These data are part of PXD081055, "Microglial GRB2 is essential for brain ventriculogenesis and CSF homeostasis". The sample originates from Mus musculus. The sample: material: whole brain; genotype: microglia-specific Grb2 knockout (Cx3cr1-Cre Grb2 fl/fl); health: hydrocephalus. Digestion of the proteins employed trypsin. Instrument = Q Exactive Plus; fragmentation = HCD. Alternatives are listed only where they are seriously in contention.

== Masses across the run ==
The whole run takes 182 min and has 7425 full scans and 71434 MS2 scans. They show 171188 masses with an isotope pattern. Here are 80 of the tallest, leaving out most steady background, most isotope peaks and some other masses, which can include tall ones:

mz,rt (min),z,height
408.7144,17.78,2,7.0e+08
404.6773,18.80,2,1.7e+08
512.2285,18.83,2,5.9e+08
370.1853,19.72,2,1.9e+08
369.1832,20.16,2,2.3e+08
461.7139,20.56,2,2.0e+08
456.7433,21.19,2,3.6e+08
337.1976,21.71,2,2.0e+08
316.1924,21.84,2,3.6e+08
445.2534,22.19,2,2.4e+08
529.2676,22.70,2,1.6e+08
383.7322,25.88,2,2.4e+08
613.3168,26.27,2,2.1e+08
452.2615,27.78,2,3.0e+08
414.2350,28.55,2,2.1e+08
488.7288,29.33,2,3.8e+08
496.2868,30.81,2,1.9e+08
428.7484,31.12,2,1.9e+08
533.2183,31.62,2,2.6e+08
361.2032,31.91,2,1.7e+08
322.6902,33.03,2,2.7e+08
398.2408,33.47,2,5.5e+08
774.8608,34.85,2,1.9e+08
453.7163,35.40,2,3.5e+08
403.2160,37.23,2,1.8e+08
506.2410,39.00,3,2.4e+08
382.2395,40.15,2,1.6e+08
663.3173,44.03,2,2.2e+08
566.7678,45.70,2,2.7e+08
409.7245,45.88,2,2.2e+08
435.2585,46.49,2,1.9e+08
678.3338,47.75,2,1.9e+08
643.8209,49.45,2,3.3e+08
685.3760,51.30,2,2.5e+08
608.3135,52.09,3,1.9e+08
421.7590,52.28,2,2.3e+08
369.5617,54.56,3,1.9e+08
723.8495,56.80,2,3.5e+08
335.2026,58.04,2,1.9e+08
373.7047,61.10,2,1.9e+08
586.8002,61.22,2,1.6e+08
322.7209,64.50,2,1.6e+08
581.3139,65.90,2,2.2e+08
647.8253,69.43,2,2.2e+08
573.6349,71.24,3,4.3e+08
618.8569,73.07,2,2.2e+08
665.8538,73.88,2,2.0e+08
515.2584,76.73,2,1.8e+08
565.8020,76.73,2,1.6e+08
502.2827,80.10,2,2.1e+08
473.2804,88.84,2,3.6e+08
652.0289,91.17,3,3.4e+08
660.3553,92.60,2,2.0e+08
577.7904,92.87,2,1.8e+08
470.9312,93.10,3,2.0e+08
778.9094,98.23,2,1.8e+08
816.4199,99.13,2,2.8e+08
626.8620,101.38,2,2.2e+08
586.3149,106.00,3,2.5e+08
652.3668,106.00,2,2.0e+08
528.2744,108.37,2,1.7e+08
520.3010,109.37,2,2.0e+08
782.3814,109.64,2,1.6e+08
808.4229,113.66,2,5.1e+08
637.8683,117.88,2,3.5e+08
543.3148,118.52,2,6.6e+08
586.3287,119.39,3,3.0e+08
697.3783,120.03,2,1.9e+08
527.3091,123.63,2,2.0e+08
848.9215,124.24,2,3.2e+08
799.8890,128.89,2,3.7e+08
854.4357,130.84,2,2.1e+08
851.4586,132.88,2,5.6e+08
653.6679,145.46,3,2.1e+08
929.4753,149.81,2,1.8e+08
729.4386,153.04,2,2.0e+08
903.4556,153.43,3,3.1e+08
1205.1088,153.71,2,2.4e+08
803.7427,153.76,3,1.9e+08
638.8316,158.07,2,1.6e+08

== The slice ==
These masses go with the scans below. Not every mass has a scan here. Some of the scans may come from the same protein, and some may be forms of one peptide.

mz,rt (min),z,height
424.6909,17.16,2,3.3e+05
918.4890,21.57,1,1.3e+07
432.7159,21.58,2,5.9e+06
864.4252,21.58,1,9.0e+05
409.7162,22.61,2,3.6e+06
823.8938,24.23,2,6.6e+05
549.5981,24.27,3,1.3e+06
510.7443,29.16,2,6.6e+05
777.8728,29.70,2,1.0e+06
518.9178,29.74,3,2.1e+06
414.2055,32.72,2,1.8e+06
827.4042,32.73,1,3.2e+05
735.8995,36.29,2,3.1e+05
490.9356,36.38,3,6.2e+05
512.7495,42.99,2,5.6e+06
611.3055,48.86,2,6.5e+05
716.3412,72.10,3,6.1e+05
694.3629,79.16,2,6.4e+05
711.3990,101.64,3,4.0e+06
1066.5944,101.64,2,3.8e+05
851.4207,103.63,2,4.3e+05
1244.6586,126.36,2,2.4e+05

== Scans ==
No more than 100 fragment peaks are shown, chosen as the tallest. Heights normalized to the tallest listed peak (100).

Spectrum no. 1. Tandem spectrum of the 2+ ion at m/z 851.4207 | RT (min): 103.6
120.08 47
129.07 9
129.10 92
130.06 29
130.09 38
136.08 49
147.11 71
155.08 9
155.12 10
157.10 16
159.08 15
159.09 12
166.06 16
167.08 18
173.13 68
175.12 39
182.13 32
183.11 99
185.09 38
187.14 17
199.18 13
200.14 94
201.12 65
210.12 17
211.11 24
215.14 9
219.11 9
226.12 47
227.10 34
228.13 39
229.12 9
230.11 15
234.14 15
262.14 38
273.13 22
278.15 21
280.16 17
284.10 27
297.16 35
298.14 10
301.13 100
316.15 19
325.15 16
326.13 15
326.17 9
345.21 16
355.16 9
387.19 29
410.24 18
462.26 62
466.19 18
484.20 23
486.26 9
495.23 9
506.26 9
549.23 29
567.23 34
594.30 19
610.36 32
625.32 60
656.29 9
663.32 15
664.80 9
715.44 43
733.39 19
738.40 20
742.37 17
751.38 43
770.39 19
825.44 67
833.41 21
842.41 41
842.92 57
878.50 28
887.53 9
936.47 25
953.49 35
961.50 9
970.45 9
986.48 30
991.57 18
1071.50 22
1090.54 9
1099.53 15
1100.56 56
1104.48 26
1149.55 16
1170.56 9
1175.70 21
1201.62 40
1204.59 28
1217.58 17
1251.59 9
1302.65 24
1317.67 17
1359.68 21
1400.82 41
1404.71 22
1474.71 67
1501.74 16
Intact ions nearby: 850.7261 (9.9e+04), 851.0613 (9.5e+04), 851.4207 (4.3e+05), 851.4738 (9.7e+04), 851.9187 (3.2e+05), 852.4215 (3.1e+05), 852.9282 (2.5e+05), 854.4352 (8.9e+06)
Proposed sequence: QVDGTTFQSIYSLDK (0.99)
Source protein: Large ribosomal subunit protein mL62 (Mrpl58, Q8R035)
Fragment ions:
  120.08 immonium F
  129.10 y1-18
  130.09 y1-17
  136.08 immonium Y
  147.11 y1
  200.14 a2
  210.12 b2-18
  211.11 b2-17
  228.13 b2
  262.14 y2
  298.14 int. SLD-18
  316.15 int. SLD
  325.15 b3-18
  326.13 b3-17
  462.26 y4
  484.20 b5-17
  625.32 y5
  738.40 y6
  825.44 y7
  842.41 parent-18^2
  842.92 parent-17^2
  936.47 y8-17
  953.49 y8
  1100.56 y9
  1201.62 y10
  1302.65 y11
  1359.68 y12
  1474.71 y13

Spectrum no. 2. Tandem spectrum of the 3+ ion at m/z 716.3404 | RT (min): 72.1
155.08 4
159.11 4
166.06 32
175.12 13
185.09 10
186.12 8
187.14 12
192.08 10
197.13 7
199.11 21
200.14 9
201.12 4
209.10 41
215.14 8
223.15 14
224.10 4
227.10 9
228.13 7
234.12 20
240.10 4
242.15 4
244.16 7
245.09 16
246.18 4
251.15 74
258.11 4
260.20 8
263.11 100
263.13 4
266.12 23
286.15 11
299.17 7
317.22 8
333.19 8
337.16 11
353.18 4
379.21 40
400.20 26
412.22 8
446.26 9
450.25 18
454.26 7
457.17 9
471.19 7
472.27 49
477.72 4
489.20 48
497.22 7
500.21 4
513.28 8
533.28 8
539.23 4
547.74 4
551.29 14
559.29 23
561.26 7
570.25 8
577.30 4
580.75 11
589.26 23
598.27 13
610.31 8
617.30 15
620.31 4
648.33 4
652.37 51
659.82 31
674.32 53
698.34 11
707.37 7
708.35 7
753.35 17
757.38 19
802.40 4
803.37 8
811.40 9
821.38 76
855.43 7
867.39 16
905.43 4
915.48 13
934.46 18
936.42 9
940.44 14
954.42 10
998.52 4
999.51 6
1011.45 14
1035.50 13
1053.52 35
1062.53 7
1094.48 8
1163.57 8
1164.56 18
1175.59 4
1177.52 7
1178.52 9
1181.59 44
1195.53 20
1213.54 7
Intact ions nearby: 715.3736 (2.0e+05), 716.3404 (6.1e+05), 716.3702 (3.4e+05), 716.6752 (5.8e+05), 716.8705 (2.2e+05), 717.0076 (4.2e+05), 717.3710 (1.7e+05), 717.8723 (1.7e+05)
Proposed sequence: AHGALTSDNSGTTLFGKPEPM(+15.99) (0.99)
Source protein: G protein-regulated inducer of neurite outgrowth 1 (Gprin1, Q3UNH4)
Fragment ions:
  199.11 y2-64
  209.10 b2
  242.15 int. GAL
  245.09 y2-18
  263.11 y2
  266.12 b3
  333.19 int. FGK
  337.16 b4
  379.21 int. HGAL
  412.22 int. GKPE
  450.25 b5
  471.19 y4-18
  477.72 b10^2
  489.20 y4
  497.22 b11-18^2
  533.28 b6-18
  547.74 b12-18^2
  551.29 b6
  598.27 b13-18^2
  617.30 y5
  620.31 b7-18
  674.32 y6
  753.35 b8
  757.38 y7-64
  803.37 y7-18
  821.38 y7
  867.39 b9
  934.46 y8
  936.42 b10-18
  954.42 b10
  1011.45 b11
  1035.50 y9
  1094.48 b12-18
  1175.59 y11-18
  1195.53 b13-18
  1213.54 b13

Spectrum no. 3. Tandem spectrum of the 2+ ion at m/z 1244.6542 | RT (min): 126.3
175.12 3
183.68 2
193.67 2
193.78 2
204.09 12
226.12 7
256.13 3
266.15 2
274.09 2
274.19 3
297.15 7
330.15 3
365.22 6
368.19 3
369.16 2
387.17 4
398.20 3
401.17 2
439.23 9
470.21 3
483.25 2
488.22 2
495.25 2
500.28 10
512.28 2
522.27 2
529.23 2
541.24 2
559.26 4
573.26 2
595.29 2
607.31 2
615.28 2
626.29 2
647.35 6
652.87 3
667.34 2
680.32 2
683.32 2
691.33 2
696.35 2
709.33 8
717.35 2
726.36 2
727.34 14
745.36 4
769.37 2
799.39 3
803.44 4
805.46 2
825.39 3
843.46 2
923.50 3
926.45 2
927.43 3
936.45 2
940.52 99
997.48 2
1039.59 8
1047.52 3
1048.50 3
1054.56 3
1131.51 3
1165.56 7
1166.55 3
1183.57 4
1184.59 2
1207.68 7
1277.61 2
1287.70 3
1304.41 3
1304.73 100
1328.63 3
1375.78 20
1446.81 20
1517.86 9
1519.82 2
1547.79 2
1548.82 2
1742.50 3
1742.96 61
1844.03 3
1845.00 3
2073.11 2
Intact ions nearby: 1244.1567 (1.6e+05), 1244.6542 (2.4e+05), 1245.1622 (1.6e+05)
Proposed sequence: SVATGPMTPQAAAPPAVPPVFPEVR as its M+1 isotope (0.99)
Source protein: G protein-regulated inducer of neurite outgrowth 1 (Gprin1, Q3UNH4)
Fragment ions:
  175.12 y1
  226.12 int. PQ
  256.13 int. TGP
  266.15 int. APP
  274.19 y2
  297.15 int. PQA
  330.15 int. PMT
  365.22 int. PPAV
  368.19 int. PQAA
  387.17 int. TGPM
  398.20 b5-18
  439.23 int. PQAAA
  483.25 y4-17
  495.25 b6-18
  500.28 y4
  626.29 b7-18
  647.35 y5
  652.87 y12^2
  667.34 int. PPVFPE
  727.34 b8-18
  745.36 b8
  843.46 y7
  923.50 y8-17
  940.52 y8
  1039.59 y9
  1165.56 b13-18
  1166.55 b13-17
  1183.57 b13
  1207.68 y11
  1287.70 y12-17
  1304.73 y12
  1375.78 y13
  1446.81 y14
  1517.86 y15
  1547.79 b17
  1742.96 y17
  1844.03 y18

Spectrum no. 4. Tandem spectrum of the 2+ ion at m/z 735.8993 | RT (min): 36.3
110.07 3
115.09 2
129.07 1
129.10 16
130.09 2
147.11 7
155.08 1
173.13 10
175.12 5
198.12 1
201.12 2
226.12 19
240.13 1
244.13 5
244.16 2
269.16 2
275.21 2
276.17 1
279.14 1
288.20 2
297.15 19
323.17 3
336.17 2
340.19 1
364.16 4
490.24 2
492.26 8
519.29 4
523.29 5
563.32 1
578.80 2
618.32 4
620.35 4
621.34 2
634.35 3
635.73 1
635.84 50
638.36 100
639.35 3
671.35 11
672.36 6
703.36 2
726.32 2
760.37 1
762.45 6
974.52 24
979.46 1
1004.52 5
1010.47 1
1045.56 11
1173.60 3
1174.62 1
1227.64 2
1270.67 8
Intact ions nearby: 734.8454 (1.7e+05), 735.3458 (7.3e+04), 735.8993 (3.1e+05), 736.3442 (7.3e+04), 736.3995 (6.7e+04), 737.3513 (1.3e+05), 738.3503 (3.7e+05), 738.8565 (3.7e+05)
Proposed sequence: TVPQAPDKATSSLR (0.99)
Source protein: G protein-regulated inducer of neurite outgrowth 1 (Gprin1, Q3UNH4)
Fragment ions:
  173.13 a2
  175.12 y1
  201.12 b2
  288.20 y2
  297.15 int. PQA
  523.29 y10^2
  563.32 y5
  578.80 y11-17^2
  634.35 y6
  635.84 y12^2
  762.45 y7
  974.52 y9
  1045.56 y10
  1270.67 y12

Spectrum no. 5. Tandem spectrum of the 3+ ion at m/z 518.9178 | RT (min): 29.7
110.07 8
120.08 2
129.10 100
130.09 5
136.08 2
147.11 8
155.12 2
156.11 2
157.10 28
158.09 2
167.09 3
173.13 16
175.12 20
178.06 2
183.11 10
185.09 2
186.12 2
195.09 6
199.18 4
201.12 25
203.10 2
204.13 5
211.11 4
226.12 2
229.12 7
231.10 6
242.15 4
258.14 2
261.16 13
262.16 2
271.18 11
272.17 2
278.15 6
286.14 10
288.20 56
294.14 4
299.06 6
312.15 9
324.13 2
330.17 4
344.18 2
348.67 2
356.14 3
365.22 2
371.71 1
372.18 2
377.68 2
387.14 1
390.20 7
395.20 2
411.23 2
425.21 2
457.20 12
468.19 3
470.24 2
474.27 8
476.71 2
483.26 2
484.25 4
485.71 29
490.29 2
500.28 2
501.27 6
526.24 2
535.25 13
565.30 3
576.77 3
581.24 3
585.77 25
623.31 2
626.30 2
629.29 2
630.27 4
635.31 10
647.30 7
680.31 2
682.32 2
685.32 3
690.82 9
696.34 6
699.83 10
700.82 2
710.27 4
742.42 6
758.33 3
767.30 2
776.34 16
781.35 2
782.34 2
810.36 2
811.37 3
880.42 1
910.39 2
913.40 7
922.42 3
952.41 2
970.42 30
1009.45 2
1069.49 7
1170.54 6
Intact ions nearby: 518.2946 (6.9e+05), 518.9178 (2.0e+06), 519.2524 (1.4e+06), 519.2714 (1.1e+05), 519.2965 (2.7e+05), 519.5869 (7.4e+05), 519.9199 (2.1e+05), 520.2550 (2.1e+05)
Proposed sequence: GVEVTVGHEQEEGGK (0.99)
Source protein: Glutamine amidotransferase-like class 1 domain-containing protein 3, mitochondrial (Gatd3, Q9D172)
Fragment ions:
  110.07 immonium H
  129.10 a2
  130.09 y1-17
  147.11 y1
  157.10 b2
  167.09 int. GH-28
  173.13 int. VT-28
  183.11 int. VT-18
  186.12 y2-18
  195.09 int. GH
  201.12 int. VT
  204.13 y2
  211.11 int. VE-18
  229.12 int. VE
  258.14 a3
  261.16 y3
  286.14 b3
  312.15 int. EVT-18
  324.13 int. GHE
  330.17 int. EVT
  372.18 y4-18
  390.20 y4
  395.20 int. TVGH
  457.20 y8^2
  476.71 y9-18^2
  485.71 y9^2
  526.24 y10-18^2
  535.25 y10^2
  576.77 y11-18^2
  585.77 y11^2
  626.30 y12-18^2
  629.29 y6-18
  630.27 y6-17
  635.31 y12^2
  647.30 y6
  690.82 y13-18^2
  699.83 y13^2
  758.33 y7-18
  776.34 y7
  913.40 y8
  952.41 y9-18
  970.42 y9
  1069.49 y10
  1170.54 y11

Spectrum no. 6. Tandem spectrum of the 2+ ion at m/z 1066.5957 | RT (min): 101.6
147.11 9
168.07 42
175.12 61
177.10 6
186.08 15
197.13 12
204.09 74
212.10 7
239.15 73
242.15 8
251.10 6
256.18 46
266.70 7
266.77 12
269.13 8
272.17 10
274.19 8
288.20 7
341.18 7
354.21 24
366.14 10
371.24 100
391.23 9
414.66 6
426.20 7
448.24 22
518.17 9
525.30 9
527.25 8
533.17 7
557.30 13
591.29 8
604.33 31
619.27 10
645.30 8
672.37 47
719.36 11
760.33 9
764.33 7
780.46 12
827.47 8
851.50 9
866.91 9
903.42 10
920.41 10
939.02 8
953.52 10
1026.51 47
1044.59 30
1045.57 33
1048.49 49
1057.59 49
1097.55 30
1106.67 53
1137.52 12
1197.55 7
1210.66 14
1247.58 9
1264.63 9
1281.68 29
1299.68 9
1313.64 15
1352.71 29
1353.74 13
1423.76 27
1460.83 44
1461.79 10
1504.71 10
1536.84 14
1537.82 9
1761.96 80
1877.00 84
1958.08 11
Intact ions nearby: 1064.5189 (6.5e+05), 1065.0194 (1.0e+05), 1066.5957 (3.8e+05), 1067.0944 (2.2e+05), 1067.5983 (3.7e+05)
Proposed sequence: VRPGSVLAAALAPQEATEPVR (0.99)
Source protein: G protein-regulated inducer of neurite outgrowth 1 (Gprin1, Q3UNH4)
Fragment ions:
  175.12 y1
  197.13 int. PV
  239.15 b2-17
  256.18 b2
  274.19 y2
  341.18 int. PGSV
  354.21 y3-17
  371.24 y3
  426.20 int. APQE
  525.30 int. PGSVLA
  672.37 y6
  780.46 b8
  851.50 b9
  939.02 y19^2
  1026.51 y9
  1057.59 parent-18^2
  1097.55 y10
  1106.67 b12
  1210.66 y11
  1264.63 y12-17
  1281.68 y12
  1352.71 y13
  1423.76 y14
  1460.83 b15
  1536.84 y15
  1761.96 b18
  1877.00 y19
  1958.08 b20

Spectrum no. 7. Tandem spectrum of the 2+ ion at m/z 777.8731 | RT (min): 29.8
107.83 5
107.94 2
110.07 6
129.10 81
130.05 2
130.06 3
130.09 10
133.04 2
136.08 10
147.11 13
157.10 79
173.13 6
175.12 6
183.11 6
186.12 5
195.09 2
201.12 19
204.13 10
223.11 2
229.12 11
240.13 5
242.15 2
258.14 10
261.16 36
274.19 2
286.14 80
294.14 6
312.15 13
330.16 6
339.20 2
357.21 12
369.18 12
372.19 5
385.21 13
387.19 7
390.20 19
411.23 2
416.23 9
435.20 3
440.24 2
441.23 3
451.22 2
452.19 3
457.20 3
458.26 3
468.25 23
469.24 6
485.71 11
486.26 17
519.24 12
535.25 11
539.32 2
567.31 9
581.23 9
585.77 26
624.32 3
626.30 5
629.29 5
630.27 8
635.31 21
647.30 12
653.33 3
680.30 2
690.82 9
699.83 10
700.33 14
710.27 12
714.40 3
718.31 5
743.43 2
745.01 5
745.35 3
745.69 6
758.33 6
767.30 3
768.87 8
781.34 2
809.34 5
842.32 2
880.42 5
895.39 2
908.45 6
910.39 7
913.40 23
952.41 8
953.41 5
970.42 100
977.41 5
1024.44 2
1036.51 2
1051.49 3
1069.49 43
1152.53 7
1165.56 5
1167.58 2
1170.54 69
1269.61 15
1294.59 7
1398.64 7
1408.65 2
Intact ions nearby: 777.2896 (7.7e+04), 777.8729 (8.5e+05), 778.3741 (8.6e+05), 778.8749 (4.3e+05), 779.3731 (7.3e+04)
The same neutral mass as scan 5, in a different charge state and at about the same time. Shared peaks include scan 5's y9, y9^2, y10, y10^2, y11, y11^2, y12^2 and y13^2.
Proposed sequence: GVEVTVGHEQEEGGK (0.99)
Source protein: Glutamine amidotransferase-like class 1 domain-containing protein 3, mitochondrial (Gatd3, Q9D172)
Fragment ions:
  110.07 immonium H
  129.10 a2
  130.09 y1-17
  147.11 y1
  157.10 b2
  173.13 int. VT-28
  183.11 int. VT-18
  186.12 y2-18
  195.09 int. GH
  201.12 int. VT
  204.13 y2
  229.12 int. VE
  258.14 a3
  261.16 y3
  286.14 b3
  312.15 int. EVT-18
  330.16 int. EVT
  357.21 a4
  372.19 y4-18
  385.21 b4
  390.20 y4
  452.19 int. GHEQ
  457.20 y8^2
  468.25 b5-18
  485.71 y9^2
  519.24 y5
  535.25 y10^2
  567.31 b6-18
  585.77 y11^2
  626.30 y12-18^2
  629.29 y6-18
  630.27 y6-17
  635.31 y12^2
  647.30 y6
  690.82 y13-18^2
  699.83 y13^2
  700.33 y13^2+i
  758.33 y7-18
  768.87 parent-18^2
  895.39 y8-18
  908.45 b9
  913.40 y8
  952.41 y9-18
  953.41 y9-17
  970.42 y9
  1036.51 b10
  1051.49 y10-18
  1069.49 y10
  1152.53 y11-18
  1165.56 b11
  1170.54 y11
  1269.61 y12
  1294.59 b12
  1398.64 y13
  1408.65 b14

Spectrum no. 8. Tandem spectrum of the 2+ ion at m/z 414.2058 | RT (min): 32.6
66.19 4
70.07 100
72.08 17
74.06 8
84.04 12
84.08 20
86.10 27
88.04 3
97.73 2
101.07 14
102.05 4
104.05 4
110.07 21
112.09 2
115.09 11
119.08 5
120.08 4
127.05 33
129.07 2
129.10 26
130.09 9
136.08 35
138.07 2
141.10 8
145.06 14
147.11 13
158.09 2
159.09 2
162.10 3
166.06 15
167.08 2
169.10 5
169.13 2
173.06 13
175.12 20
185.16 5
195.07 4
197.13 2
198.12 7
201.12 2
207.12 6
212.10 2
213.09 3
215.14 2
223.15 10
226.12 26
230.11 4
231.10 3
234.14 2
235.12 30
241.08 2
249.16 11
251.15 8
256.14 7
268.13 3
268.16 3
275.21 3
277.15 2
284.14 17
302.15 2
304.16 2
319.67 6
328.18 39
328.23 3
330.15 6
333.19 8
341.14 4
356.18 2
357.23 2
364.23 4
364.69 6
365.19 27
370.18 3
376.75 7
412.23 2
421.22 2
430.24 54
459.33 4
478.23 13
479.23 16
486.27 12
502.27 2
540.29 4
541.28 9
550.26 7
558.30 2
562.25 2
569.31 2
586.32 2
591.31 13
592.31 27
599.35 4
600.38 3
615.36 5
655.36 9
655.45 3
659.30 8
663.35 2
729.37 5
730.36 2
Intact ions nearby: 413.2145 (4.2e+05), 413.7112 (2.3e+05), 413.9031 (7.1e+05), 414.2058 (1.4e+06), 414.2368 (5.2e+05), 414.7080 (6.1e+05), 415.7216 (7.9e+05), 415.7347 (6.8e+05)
Proposed sequence: GDPQPWK (0.98)
Source protein: G protein-regulated inducer of neurite outgrowth 1 (Gprin1, Q3UNH4)
Fragment ions:
  70.07 immonium P
  84.04 immonium Q-17
  84.08 immonium K-17
  88.04 immonium D
  101.07 immonium Q
  129.10 y1-18
  130.09 y1-17
  145.06 a2
  147.11 y1
  159.09 immonium W
  173.06 b2
  319.67 y5-17^2
  328.18 y5^2
  333.19 y2
  341.14 int. DPQ
  412.23 y3-18
  430.24 y3
  540.29 y4-18
  541.28 y4-17
  558.30 y4
  655.36 y5

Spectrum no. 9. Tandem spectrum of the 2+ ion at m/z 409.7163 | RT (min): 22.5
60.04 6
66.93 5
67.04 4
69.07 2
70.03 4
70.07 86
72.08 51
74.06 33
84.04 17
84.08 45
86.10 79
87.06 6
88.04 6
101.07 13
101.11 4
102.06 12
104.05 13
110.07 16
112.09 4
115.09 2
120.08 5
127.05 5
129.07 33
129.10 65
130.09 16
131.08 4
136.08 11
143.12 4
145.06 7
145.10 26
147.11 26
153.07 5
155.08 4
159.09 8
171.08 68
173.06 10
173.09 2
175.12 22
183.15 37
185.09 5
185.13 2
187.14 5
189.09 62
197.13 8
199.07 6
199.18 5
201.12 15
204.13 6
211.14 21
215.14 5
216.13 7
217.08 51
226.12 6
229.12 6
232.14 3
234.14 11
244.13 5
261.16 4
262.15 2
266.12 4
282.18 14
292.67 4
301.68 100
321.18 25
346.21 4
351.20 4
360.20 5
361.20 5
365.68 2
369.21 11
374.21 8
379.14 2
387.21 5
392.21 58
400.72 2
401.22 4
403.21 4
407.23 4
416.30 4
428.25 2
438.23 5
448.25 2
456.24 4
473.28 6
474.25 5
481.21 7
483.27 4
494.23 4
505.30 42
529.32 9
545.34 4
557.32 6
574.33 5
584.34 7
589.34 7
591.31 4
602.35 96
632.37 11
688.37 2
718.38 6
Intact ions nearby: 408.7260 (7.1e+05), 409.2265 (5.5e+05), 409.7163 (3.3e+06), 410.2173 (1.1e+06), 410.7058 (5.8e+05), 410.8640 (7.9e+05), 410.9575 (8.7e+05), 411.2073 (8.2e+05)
Proposed sequence: TDPLASSK (0.99)
Source protein: G protein-regulated inducer of neurite outgrowth 1 (Gprin1, Q3UNH4)
Fragment ions:
  60.04 immonium S
  70.07 immonium P
  74.06 a1
  84.08 immonium K-17
  86.10 immonium L/I
  88.04 immonium D
  101.11 immonium K
  129.10 y1-18
  130.09 y1-17
  147.11 y1
  183.15 int. PL-28
  185.13 int. LA
  189.09 a2
  199.07 b2-18
  211.14 int. PL
  216.13 y2-18
  217.08 b2
  234.14 y2
  282.18 int. PLA
  292.67 y6-18^2
  301.68 y6^2
  321.18 y3
  369.21 int. PLAS
  392.21 y4
  456.24 int. PLASS
  505.30 y5
  584.34 y6-18
  602.35 y6

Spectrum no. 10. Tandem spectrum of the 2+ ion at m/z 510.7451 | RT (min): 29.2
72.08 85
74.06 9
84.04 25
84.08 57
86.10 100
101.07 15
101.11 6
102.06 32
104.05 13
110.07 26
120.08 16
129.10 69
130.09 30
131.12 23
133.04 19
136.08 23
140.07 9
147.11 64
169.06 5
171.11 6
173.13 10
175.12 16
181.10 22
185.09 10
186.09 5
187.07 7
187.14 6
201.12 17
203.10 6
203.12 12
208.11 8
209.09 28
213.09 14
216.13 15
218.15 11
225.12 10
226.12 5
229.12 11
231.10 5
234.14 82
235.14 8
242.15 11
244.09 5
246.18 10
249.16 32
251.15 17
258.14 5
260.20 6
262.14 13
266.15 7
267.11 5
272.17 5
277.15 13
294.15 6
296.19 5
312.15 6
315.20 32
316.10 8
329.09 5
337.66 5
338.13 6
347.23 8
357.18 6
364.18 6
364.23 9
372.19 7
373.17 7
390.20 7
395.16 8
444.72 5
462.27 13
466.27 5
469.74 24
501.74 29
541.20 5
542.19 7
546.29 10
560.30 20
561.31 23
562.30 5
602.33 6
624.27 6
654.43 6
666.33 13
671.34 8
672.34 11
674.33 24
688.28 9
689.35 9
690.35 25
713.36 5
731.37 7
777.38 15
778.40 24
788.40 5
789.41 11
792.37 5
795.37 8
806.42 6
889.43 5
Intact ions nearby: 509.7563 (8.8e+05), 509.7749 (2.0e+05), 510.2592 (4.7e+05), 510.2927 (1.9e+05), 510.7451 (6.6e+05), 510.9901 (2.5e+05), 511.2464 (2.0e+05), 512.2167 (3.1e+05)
Proposed sequence: QPEGM(+15.99)FPAK (0.99)
Source protein: G protein-regulated inducer of neurite outgrowth 1 (Gprin1, Q3UNH4)
Fragment ions:
  84.04 immonium E-18
  84.08 immonium K-17
  101.07 a1
  101.11 immonium K
  102.06 immonium E
  104.05 immonium M
  120.08 immonium F
  129.10 y1-18
  130.09 y1-17
  147.11 y1
  201.12 y2-17
  208.11 b2-18
  209.09 b2-17
  218.15 y2
  226.12 b2
  315.20 y3
  338.13 b3-17
  395.16 b4-17
  462.27 y4
  501.74 parent-18^2
  541.20 b5-18
  542.19 b5-17
  602.33 y6-64
  666.33 y6
  688.28 b6-18
  731.37 y7-64
  795.37 y7

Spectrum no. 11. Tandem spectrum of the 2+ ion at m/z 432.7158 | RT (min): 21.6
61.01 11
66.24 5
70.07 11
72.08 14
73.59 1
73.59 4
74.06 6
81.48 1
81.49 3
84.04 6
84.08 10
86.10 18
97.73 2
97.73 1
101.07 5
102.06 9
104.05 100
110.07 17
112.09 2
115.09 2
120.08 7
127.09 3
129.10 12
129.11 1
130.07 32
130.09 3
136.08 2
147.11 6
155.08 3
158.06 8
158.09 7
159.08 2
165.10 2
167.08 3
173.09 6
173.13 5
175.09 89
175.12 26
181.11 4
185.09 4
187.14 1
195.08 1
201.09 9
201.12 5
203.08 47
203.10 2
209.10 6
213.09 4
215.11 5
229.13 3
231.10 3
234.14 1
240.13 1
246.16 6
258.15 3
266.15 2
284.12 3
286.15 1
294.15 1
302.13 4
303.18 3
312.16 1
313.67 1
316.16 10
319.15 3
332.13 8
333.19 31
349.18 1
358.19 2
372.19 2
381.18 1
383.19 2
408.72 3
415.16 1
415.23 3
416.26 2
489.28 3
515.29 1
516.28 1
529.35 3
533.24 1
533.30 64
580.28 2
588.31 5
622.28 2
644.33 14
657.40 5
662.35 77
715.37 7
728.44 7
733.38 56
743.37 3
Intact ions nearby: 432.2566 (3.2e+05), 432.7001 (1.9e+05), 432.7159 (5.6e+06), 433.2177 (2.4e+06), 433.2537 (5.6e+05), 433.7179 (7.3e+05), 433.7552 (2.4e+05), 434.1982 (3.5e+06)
Proposed sequence: MAETVSAR (0.99)
Source protein: G protein-regulated inducer of neurite outgrowth 1 (Gprin1, Q3UNH4)
Fragment ions:
  72.08 immonium V
  74.06 immonium T
  84.04 immonium E-18
  102.06 immonium E
  104.05 immonium M
  112.09 immonium R-17
  129.11 immonium R
  158.09 y1-17
  159.08 int. SA
  173.09 int. AE-28
  173.13 int. TV-28
  175.09 a2
  175.12 y1
  201.09 int. AE
  201.12 int. TV
  203.08 b2
  213.09 int. ET-18
  229.13 y2-17
  231.10 int. ET
  246.16 y2
  258.15 y5-18^2
  284.12 int. AET-18
  302.13 int. AET
  316.16 y3-17
  332.13 b3
  333.19 y3
  358.19 y7-18^2
  415.16 b4-18
  415.23 y4-17
  515.29 y5-18
  533.30 y5
  644.33 y6-18
  662.35 y6
  715.37 y7-18
  733.38 y7
Probably co-isolated: HAQIIAGR/2 at m/z 433.25, with b2 209.10, y3 303.18, y4 416.26, y5 529.35, y6 657.40, y7 728.44

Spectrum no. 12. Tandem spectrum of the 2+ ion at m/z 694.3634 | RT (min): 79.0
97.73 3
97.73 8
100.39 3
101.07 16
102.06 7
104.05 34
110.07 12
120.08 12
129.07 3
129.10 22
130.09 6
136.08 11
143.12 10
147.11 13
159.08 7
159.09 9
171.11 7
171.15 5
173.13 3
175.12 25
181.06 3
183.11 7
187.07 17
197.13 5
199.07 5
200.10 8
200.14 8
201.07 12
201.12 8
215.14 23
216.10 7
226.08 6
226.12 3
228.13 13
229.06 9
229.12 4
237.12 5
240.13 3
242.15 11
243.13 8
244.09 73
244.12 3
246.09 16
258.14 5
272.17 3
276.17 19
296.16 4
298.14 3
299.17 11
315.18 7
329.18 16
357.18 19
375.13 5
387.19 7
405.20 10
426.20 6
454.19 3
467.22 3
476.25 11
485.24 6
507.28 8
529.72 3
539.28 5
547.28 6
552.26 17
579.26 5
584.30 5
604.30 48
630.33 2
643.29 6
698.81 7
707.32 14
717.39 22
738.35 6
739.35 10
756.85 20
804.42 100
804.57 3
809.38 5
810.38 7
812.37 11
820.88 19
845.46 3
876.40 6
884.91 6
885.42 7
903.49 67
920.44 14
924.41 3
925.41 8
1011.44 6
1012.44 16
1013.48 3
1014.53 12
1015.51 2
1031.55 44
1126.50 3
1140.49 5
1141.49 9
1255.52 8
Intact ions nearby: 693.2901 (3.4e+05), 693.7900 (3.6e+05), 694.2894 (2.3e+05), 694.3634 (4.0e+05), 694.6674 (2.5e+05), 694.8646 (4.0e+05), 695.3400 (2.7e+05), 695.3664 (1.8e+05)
Proposed sequence: DAGLQVSLGAAETR (0.99)
Source protein: G protein-regulated inducer of neurite outgrowth 1 (Gprin1, Q3UNH4)
Fragment ions:
  101.07 immonium Q
  102.06 immonium E
  129.07 int. AG
  143.12 int. GL-28
  159.08 a2
  171.11 int. GL
  173.13 int. SL-28
  175.12 y1
  183.11 int. SL-18
  187.07 b2
  200.10 int. GAA
  200.14 int. QV-28
  201.12 int. SL
  216.10 a3
  226.08 b3-18
  228.13 int. QV
  240.13 int. SLG-18
  242.15 int. LQ
  244.09 b3
  258.14 int. SLG
  276.17 y2
  299.17 int. GLQ
  329.18 a4
  357.18 b4
  467.22 b5-18
  476.25 y4
  485.24 b5
  547.28 y5
  584.30 b6
  604.30 y6
  717.39 y7
  804.42 y8
  903.49 y9
  1031.55 y10

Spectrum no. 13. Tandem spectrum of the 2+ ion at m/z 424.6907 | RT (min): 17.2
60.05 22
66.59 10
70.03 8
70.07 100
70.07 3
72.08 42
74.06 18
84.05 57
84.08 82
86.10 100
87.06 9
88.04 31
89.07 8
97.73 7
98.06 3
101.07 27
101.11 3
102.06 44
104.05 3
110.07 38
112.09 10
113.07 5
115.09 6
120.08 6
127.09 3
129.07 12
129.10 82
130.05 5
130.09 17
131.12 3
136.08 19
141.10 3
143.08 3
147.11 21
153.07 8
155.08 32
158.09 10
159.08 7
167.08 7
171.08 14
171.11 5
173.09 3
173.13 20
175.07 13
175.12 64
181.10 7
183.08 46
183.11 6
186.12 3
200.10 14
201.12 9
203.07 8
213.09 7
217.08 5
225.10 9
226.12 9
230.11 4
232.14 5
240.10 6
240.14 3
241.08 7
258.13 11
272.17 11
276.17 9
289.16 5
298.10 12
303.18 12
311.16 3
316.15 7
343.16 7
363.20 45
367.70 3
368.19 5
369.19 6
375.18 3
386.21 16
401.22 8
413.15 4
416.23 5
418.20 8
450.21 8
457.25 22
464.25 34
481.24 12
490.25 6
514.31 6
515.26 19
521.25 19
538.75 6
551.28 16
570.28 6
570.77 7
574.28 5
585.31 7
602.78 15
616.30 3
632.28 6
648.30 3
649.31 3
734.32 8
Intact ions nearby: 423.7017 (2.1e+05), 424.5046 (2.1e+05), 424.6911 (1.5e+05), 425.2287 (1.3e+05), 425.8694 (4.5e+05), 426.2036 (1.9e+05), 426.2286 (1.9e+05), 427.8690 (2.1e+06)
Proposed sequence: (-17.03)-QADSTSTR (0.99)
Source protein: G protein-regulated inducer of neurite outgrowth 1 (Gprin1, Q3UNH4)
Fragment ions:
  60.05 immonium S
  74.06 immonium T
  84.05 a1
  88.04 immonium D
  101.07 immonium Q
  112.09 immonium R-17
  155.08 a2
  158.09 y1-17
  175.12 y1
  183.08 b2
  276.17 y2
  298.10 b3
  363.20 y3
  464.25 y4
  551.28 y5
  648.30 y6-18

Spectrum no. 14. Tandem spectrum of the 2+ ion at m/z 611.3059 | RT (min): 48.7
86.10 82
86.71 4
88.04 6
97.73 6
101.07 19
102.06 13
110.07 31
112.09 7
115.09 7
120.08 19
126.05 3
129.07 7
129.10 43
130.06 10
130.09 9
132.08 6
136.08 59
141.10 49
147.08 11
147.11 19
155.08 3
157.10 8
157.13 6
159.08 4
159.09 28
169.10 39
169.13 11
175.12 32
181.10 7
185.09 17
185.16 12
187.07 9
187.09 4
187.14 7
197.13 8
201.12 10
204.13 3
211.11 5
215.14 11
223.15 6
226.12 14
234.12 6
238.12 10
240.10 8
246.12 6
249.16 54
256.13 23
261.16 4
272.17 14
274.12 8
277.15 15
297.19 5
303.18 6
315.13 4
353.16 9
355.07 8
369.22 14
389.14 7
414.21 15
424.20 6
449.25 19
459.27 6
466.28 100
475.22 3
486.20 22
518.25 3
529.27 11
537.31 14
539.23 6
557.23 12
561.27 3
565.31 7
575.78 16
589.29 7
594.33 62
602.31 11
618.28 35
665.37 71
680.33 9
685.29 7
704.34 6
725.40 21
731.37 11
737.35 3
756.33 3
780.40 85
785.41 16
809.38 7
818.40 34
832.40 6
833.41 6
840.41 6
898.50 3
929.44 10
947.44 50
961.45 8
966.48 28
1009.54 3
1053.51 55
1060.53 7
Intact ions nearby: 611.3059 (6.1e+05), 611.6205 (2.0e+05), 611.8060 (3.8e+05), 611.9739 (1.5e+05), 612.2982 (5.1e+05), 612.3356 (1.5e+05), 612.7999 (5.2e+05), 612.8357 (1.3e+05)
Proposed sequence: APSWDAGAPPPR (0.99)
Source protein: G protein-regulated inducer of neurite outgrowth 1 (Gprin1, Q3UNH4)
Fragment ions:
  88.04 immonium D
  101.07 int. AG-28
  112.09 immonium R-17
  129.07 int. AG
  141.10 a2
  157.10 int. PS-28
  159.08 int. DA-28
  159.09 immonium W
  169.10 b2
  175.12 y1
  185.09 int. PS
  187.07 int. DA
  226.12 int. GAP
  238.12 b3-18
  246.12 int. SW-28
  256.13 b3
  272.17 y2
  274.12 int. SW
  315.13 int. DAGA
  369.22 y3
  389.14 int. SWD
  424.20 b4-18
  449.25 y4-17
  466.28 y4
  486.20 int. PSWD
  518.25 y10-18^2
  537.31 y5
  539.23 b5-18
  557.23 b5
  575.78 y11^2
  594.33 y6
  665.37 y7
  685.29 b7
  756.33 b8
  780.40 y8
  966.48 y9
  1053.51 y10

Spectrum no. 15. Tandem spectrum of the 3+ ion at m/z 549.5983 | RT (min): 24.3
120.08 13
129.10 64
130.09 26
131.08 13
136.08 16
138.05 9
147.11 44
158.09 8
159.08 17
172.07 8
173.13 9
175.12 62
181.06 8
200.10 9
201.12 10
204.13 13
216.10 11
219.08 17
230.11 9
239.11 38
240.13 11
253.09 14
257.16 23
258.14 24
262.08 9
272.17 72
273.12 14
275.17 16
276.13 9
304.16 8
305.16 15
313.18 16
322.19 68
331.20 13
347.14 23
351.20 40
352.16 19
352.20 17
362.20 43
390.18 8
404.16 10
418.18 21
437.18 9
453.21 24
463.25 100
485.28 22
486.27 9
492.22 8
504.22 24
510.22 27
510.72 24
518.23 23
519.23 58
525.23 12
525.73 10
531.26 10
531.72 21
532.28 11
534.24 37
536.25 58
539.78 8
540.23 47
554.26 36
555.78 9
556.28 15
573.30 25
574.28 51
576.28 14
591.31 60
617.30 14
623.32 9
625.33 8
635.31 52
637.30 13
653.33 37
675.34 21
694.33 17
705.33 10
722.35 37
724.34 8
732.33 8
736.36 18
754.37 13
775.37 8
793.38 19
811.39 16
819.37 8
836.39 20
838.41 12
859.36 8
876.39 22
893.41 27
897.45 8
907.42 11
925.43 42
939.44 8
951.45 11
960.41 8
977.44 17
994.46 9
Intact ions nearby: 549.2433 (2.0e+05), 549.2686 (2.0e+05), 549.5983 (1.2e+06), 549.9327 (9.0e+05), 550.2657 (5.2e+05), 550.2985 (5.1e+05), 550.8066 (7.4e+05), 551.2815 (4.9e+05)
Proposed sequence: VDHTTVTGNMQTSQK (0.99)
Source protein: G protein-regulated inducer of neurite outgrowth 1 (Gprin1, Q3UNH4)
Fragment ions:
  129.10 y1-18
  130.09 y1-17
  131.08 int. TG-28
  147.11 y1
  159.08 int. TG
  172.07 int. GN
  173.13 int. TV-28
  201.12 int. TV
  216.10 int. SQ
  230.11 int. QT
  239.11 int. HT
  253.09 int. DH
  257.16 y2-18
  258.14 y2-17
  273.12 int. TGN
  275.17 y2
  352.16 b3
  362.20 y3
  404.16 int. TGNM
  453.21 b4
  463.25 y4
  536.25 b5-18
  554.26 b5
  573.30 y5-18
  574.28 y5-17
  591.31 y5
  625.33 a6
  635.31 b6-18
  653.33 b6
  705.33 y6-17
  722.35 y6
  736.36 b7-18
  754.37 b7
  793.38 b8-18
  811.39 b8
  819.37 y7-17
  836.39 y7
  876.39 y8-17
  893.41 y8
  907.42 b9-18
  925.43 b9
  977.44 y9-17
  994.46 y9

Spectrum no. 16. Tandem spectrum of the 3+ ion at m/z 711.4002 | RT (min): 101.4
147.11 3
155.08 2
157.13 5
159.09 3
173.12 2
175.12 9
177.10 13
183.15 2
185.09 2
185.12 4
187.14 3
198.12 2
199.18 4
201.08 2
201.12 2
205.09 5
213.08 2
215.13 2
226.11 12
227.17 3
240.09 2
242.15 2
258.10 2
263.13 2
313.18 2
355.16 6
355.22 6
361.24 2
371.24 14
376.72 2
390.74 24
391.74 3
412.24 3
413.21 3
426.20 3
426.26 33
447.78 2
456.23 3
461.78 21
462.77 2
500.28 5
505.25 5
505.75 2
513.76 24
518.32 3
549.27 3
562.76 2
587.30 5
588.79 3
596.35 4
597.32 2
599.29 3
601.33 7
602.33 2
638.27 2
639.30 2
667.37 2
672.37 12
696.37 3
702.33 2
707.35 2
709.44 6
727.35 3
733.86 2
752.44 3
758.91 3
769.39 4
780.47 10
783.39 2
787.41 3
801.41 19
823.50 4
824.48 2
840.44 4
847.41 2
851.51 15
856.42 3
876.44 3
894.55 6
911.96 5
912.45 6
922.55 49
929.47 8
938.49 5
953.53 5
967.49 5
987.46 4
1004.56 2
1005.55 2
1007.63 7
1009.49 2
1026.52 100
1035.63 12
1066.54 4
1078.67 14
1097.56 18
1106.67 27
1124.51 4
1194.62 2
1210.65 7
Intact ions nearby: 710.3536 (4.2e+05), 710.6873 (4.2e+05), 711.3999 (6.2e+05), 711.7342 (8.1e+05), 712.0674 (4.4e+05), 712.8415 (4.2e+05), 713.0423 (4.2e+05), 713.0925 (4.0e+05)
The same neutral mass as scan 6, at another charge and at about the same time. Shared peaks include scan 6's b8, b9, b12, y3, y6, y9, y10 and y11.
Proposed sequence: VRPGSVLAAALAPQEATEPVR (0.99)
Source protein: G protein-regulated inducer of neurite outgrowth 1 (Gprin1, Q3UNH4)
Fragment ions:
  355.16 int. PQE
  355.22 b7^2
  371.24 y3
  390.74 b8^2
  426.20 int. APQE
  426.26 b9^2
  456.23 y8-18^2
  461.78 b10^2
  500.28 y4
  505.25 y9-17^2
  513.76 y9^2
  518.32 b11^2
  596.35 b6
  597.32 y11-17^2
  601.33 y5
  672.37 y6
  709.44 b7
  780.47 b8
  801.41 y7
  851.51 b9
  894.55 a10
  912.45 y8-17
  922.55 b10
  929.47 y8
  1007.63 a11
  1009.49 y9-17
  1026.52 y9
  1035.63 b11
  1078.67 a12
  1097.56 y10
  1106.67 b12
  1210.65 y11

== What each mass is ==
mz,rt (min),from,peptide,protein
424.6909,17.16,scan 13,(-17.03)-QADSTSTR,Gprin1
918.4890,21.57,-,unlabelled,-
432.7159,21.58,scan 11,MAETVSAR,Gprin1
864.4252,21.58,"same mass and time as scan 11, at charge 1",MAETVSAR,Gprin1
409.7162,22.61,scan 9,TDPLASSK,Gprin1
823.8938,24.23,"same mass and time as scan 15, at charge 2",VDHTTVTGNMQTSQK,Gprin1
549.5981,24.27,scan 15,VDHTTVTGNMQTSQK,Gprin1
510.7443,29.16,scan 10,QPEGM(+15.99)FPAK,Gprin1
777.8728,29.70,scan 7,GVEVTVGHEQEEGGK,Gatd3
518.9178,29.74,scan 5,GVEVTVGHEQEEGGK,Gatd3
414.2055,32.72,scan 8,GDPQPWK,Gprin1
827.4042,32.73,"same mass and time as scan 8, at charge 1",GDPQPWK,Gprin1
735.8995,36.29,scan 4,TVPQAPDKATSSLR,Gprin1
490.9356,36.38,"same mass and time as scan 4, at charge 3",TVPQAPDKATSSLR,Gprin1
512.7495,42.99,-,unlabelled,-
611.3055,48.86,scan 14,APSWDAGAPPPR,Gprin1
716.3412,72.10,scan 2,AHGALTSDNSGTTLFGKPEPM(+15.99),Gprin1
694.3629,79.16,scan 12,DAGLQVSLGAAETR,Gprin1
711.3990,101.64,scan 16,VRPGSVLAAALAPQEATEPVR,Gprin1
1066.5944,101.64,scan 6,VRPGSVLAAALAPQEATEPVR,Gprin1
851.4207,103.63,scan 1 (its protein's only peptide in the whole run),QVDGTTFQSIYSLDK,Mrpl58 (rests on one peptide)
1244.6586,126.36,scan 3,SVATGPMTPQAAAPPAVPPVFPEVR as its M+1 isotope,Gprin1

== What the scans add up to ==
- Scans 2, 3, 4, 6, 8, 9, 10, 11, 12, 13, 14, 15 and 16: 12 peptides of G protein-regulated inducer of neurite outgrowth 1 (Gprin1, Q3UNH4). These scans cover residues 65-85, 113-120, 326-342, 405-419, 459-465, 475-482, 634-647, 712-723 and 774-833 of its 932 residues.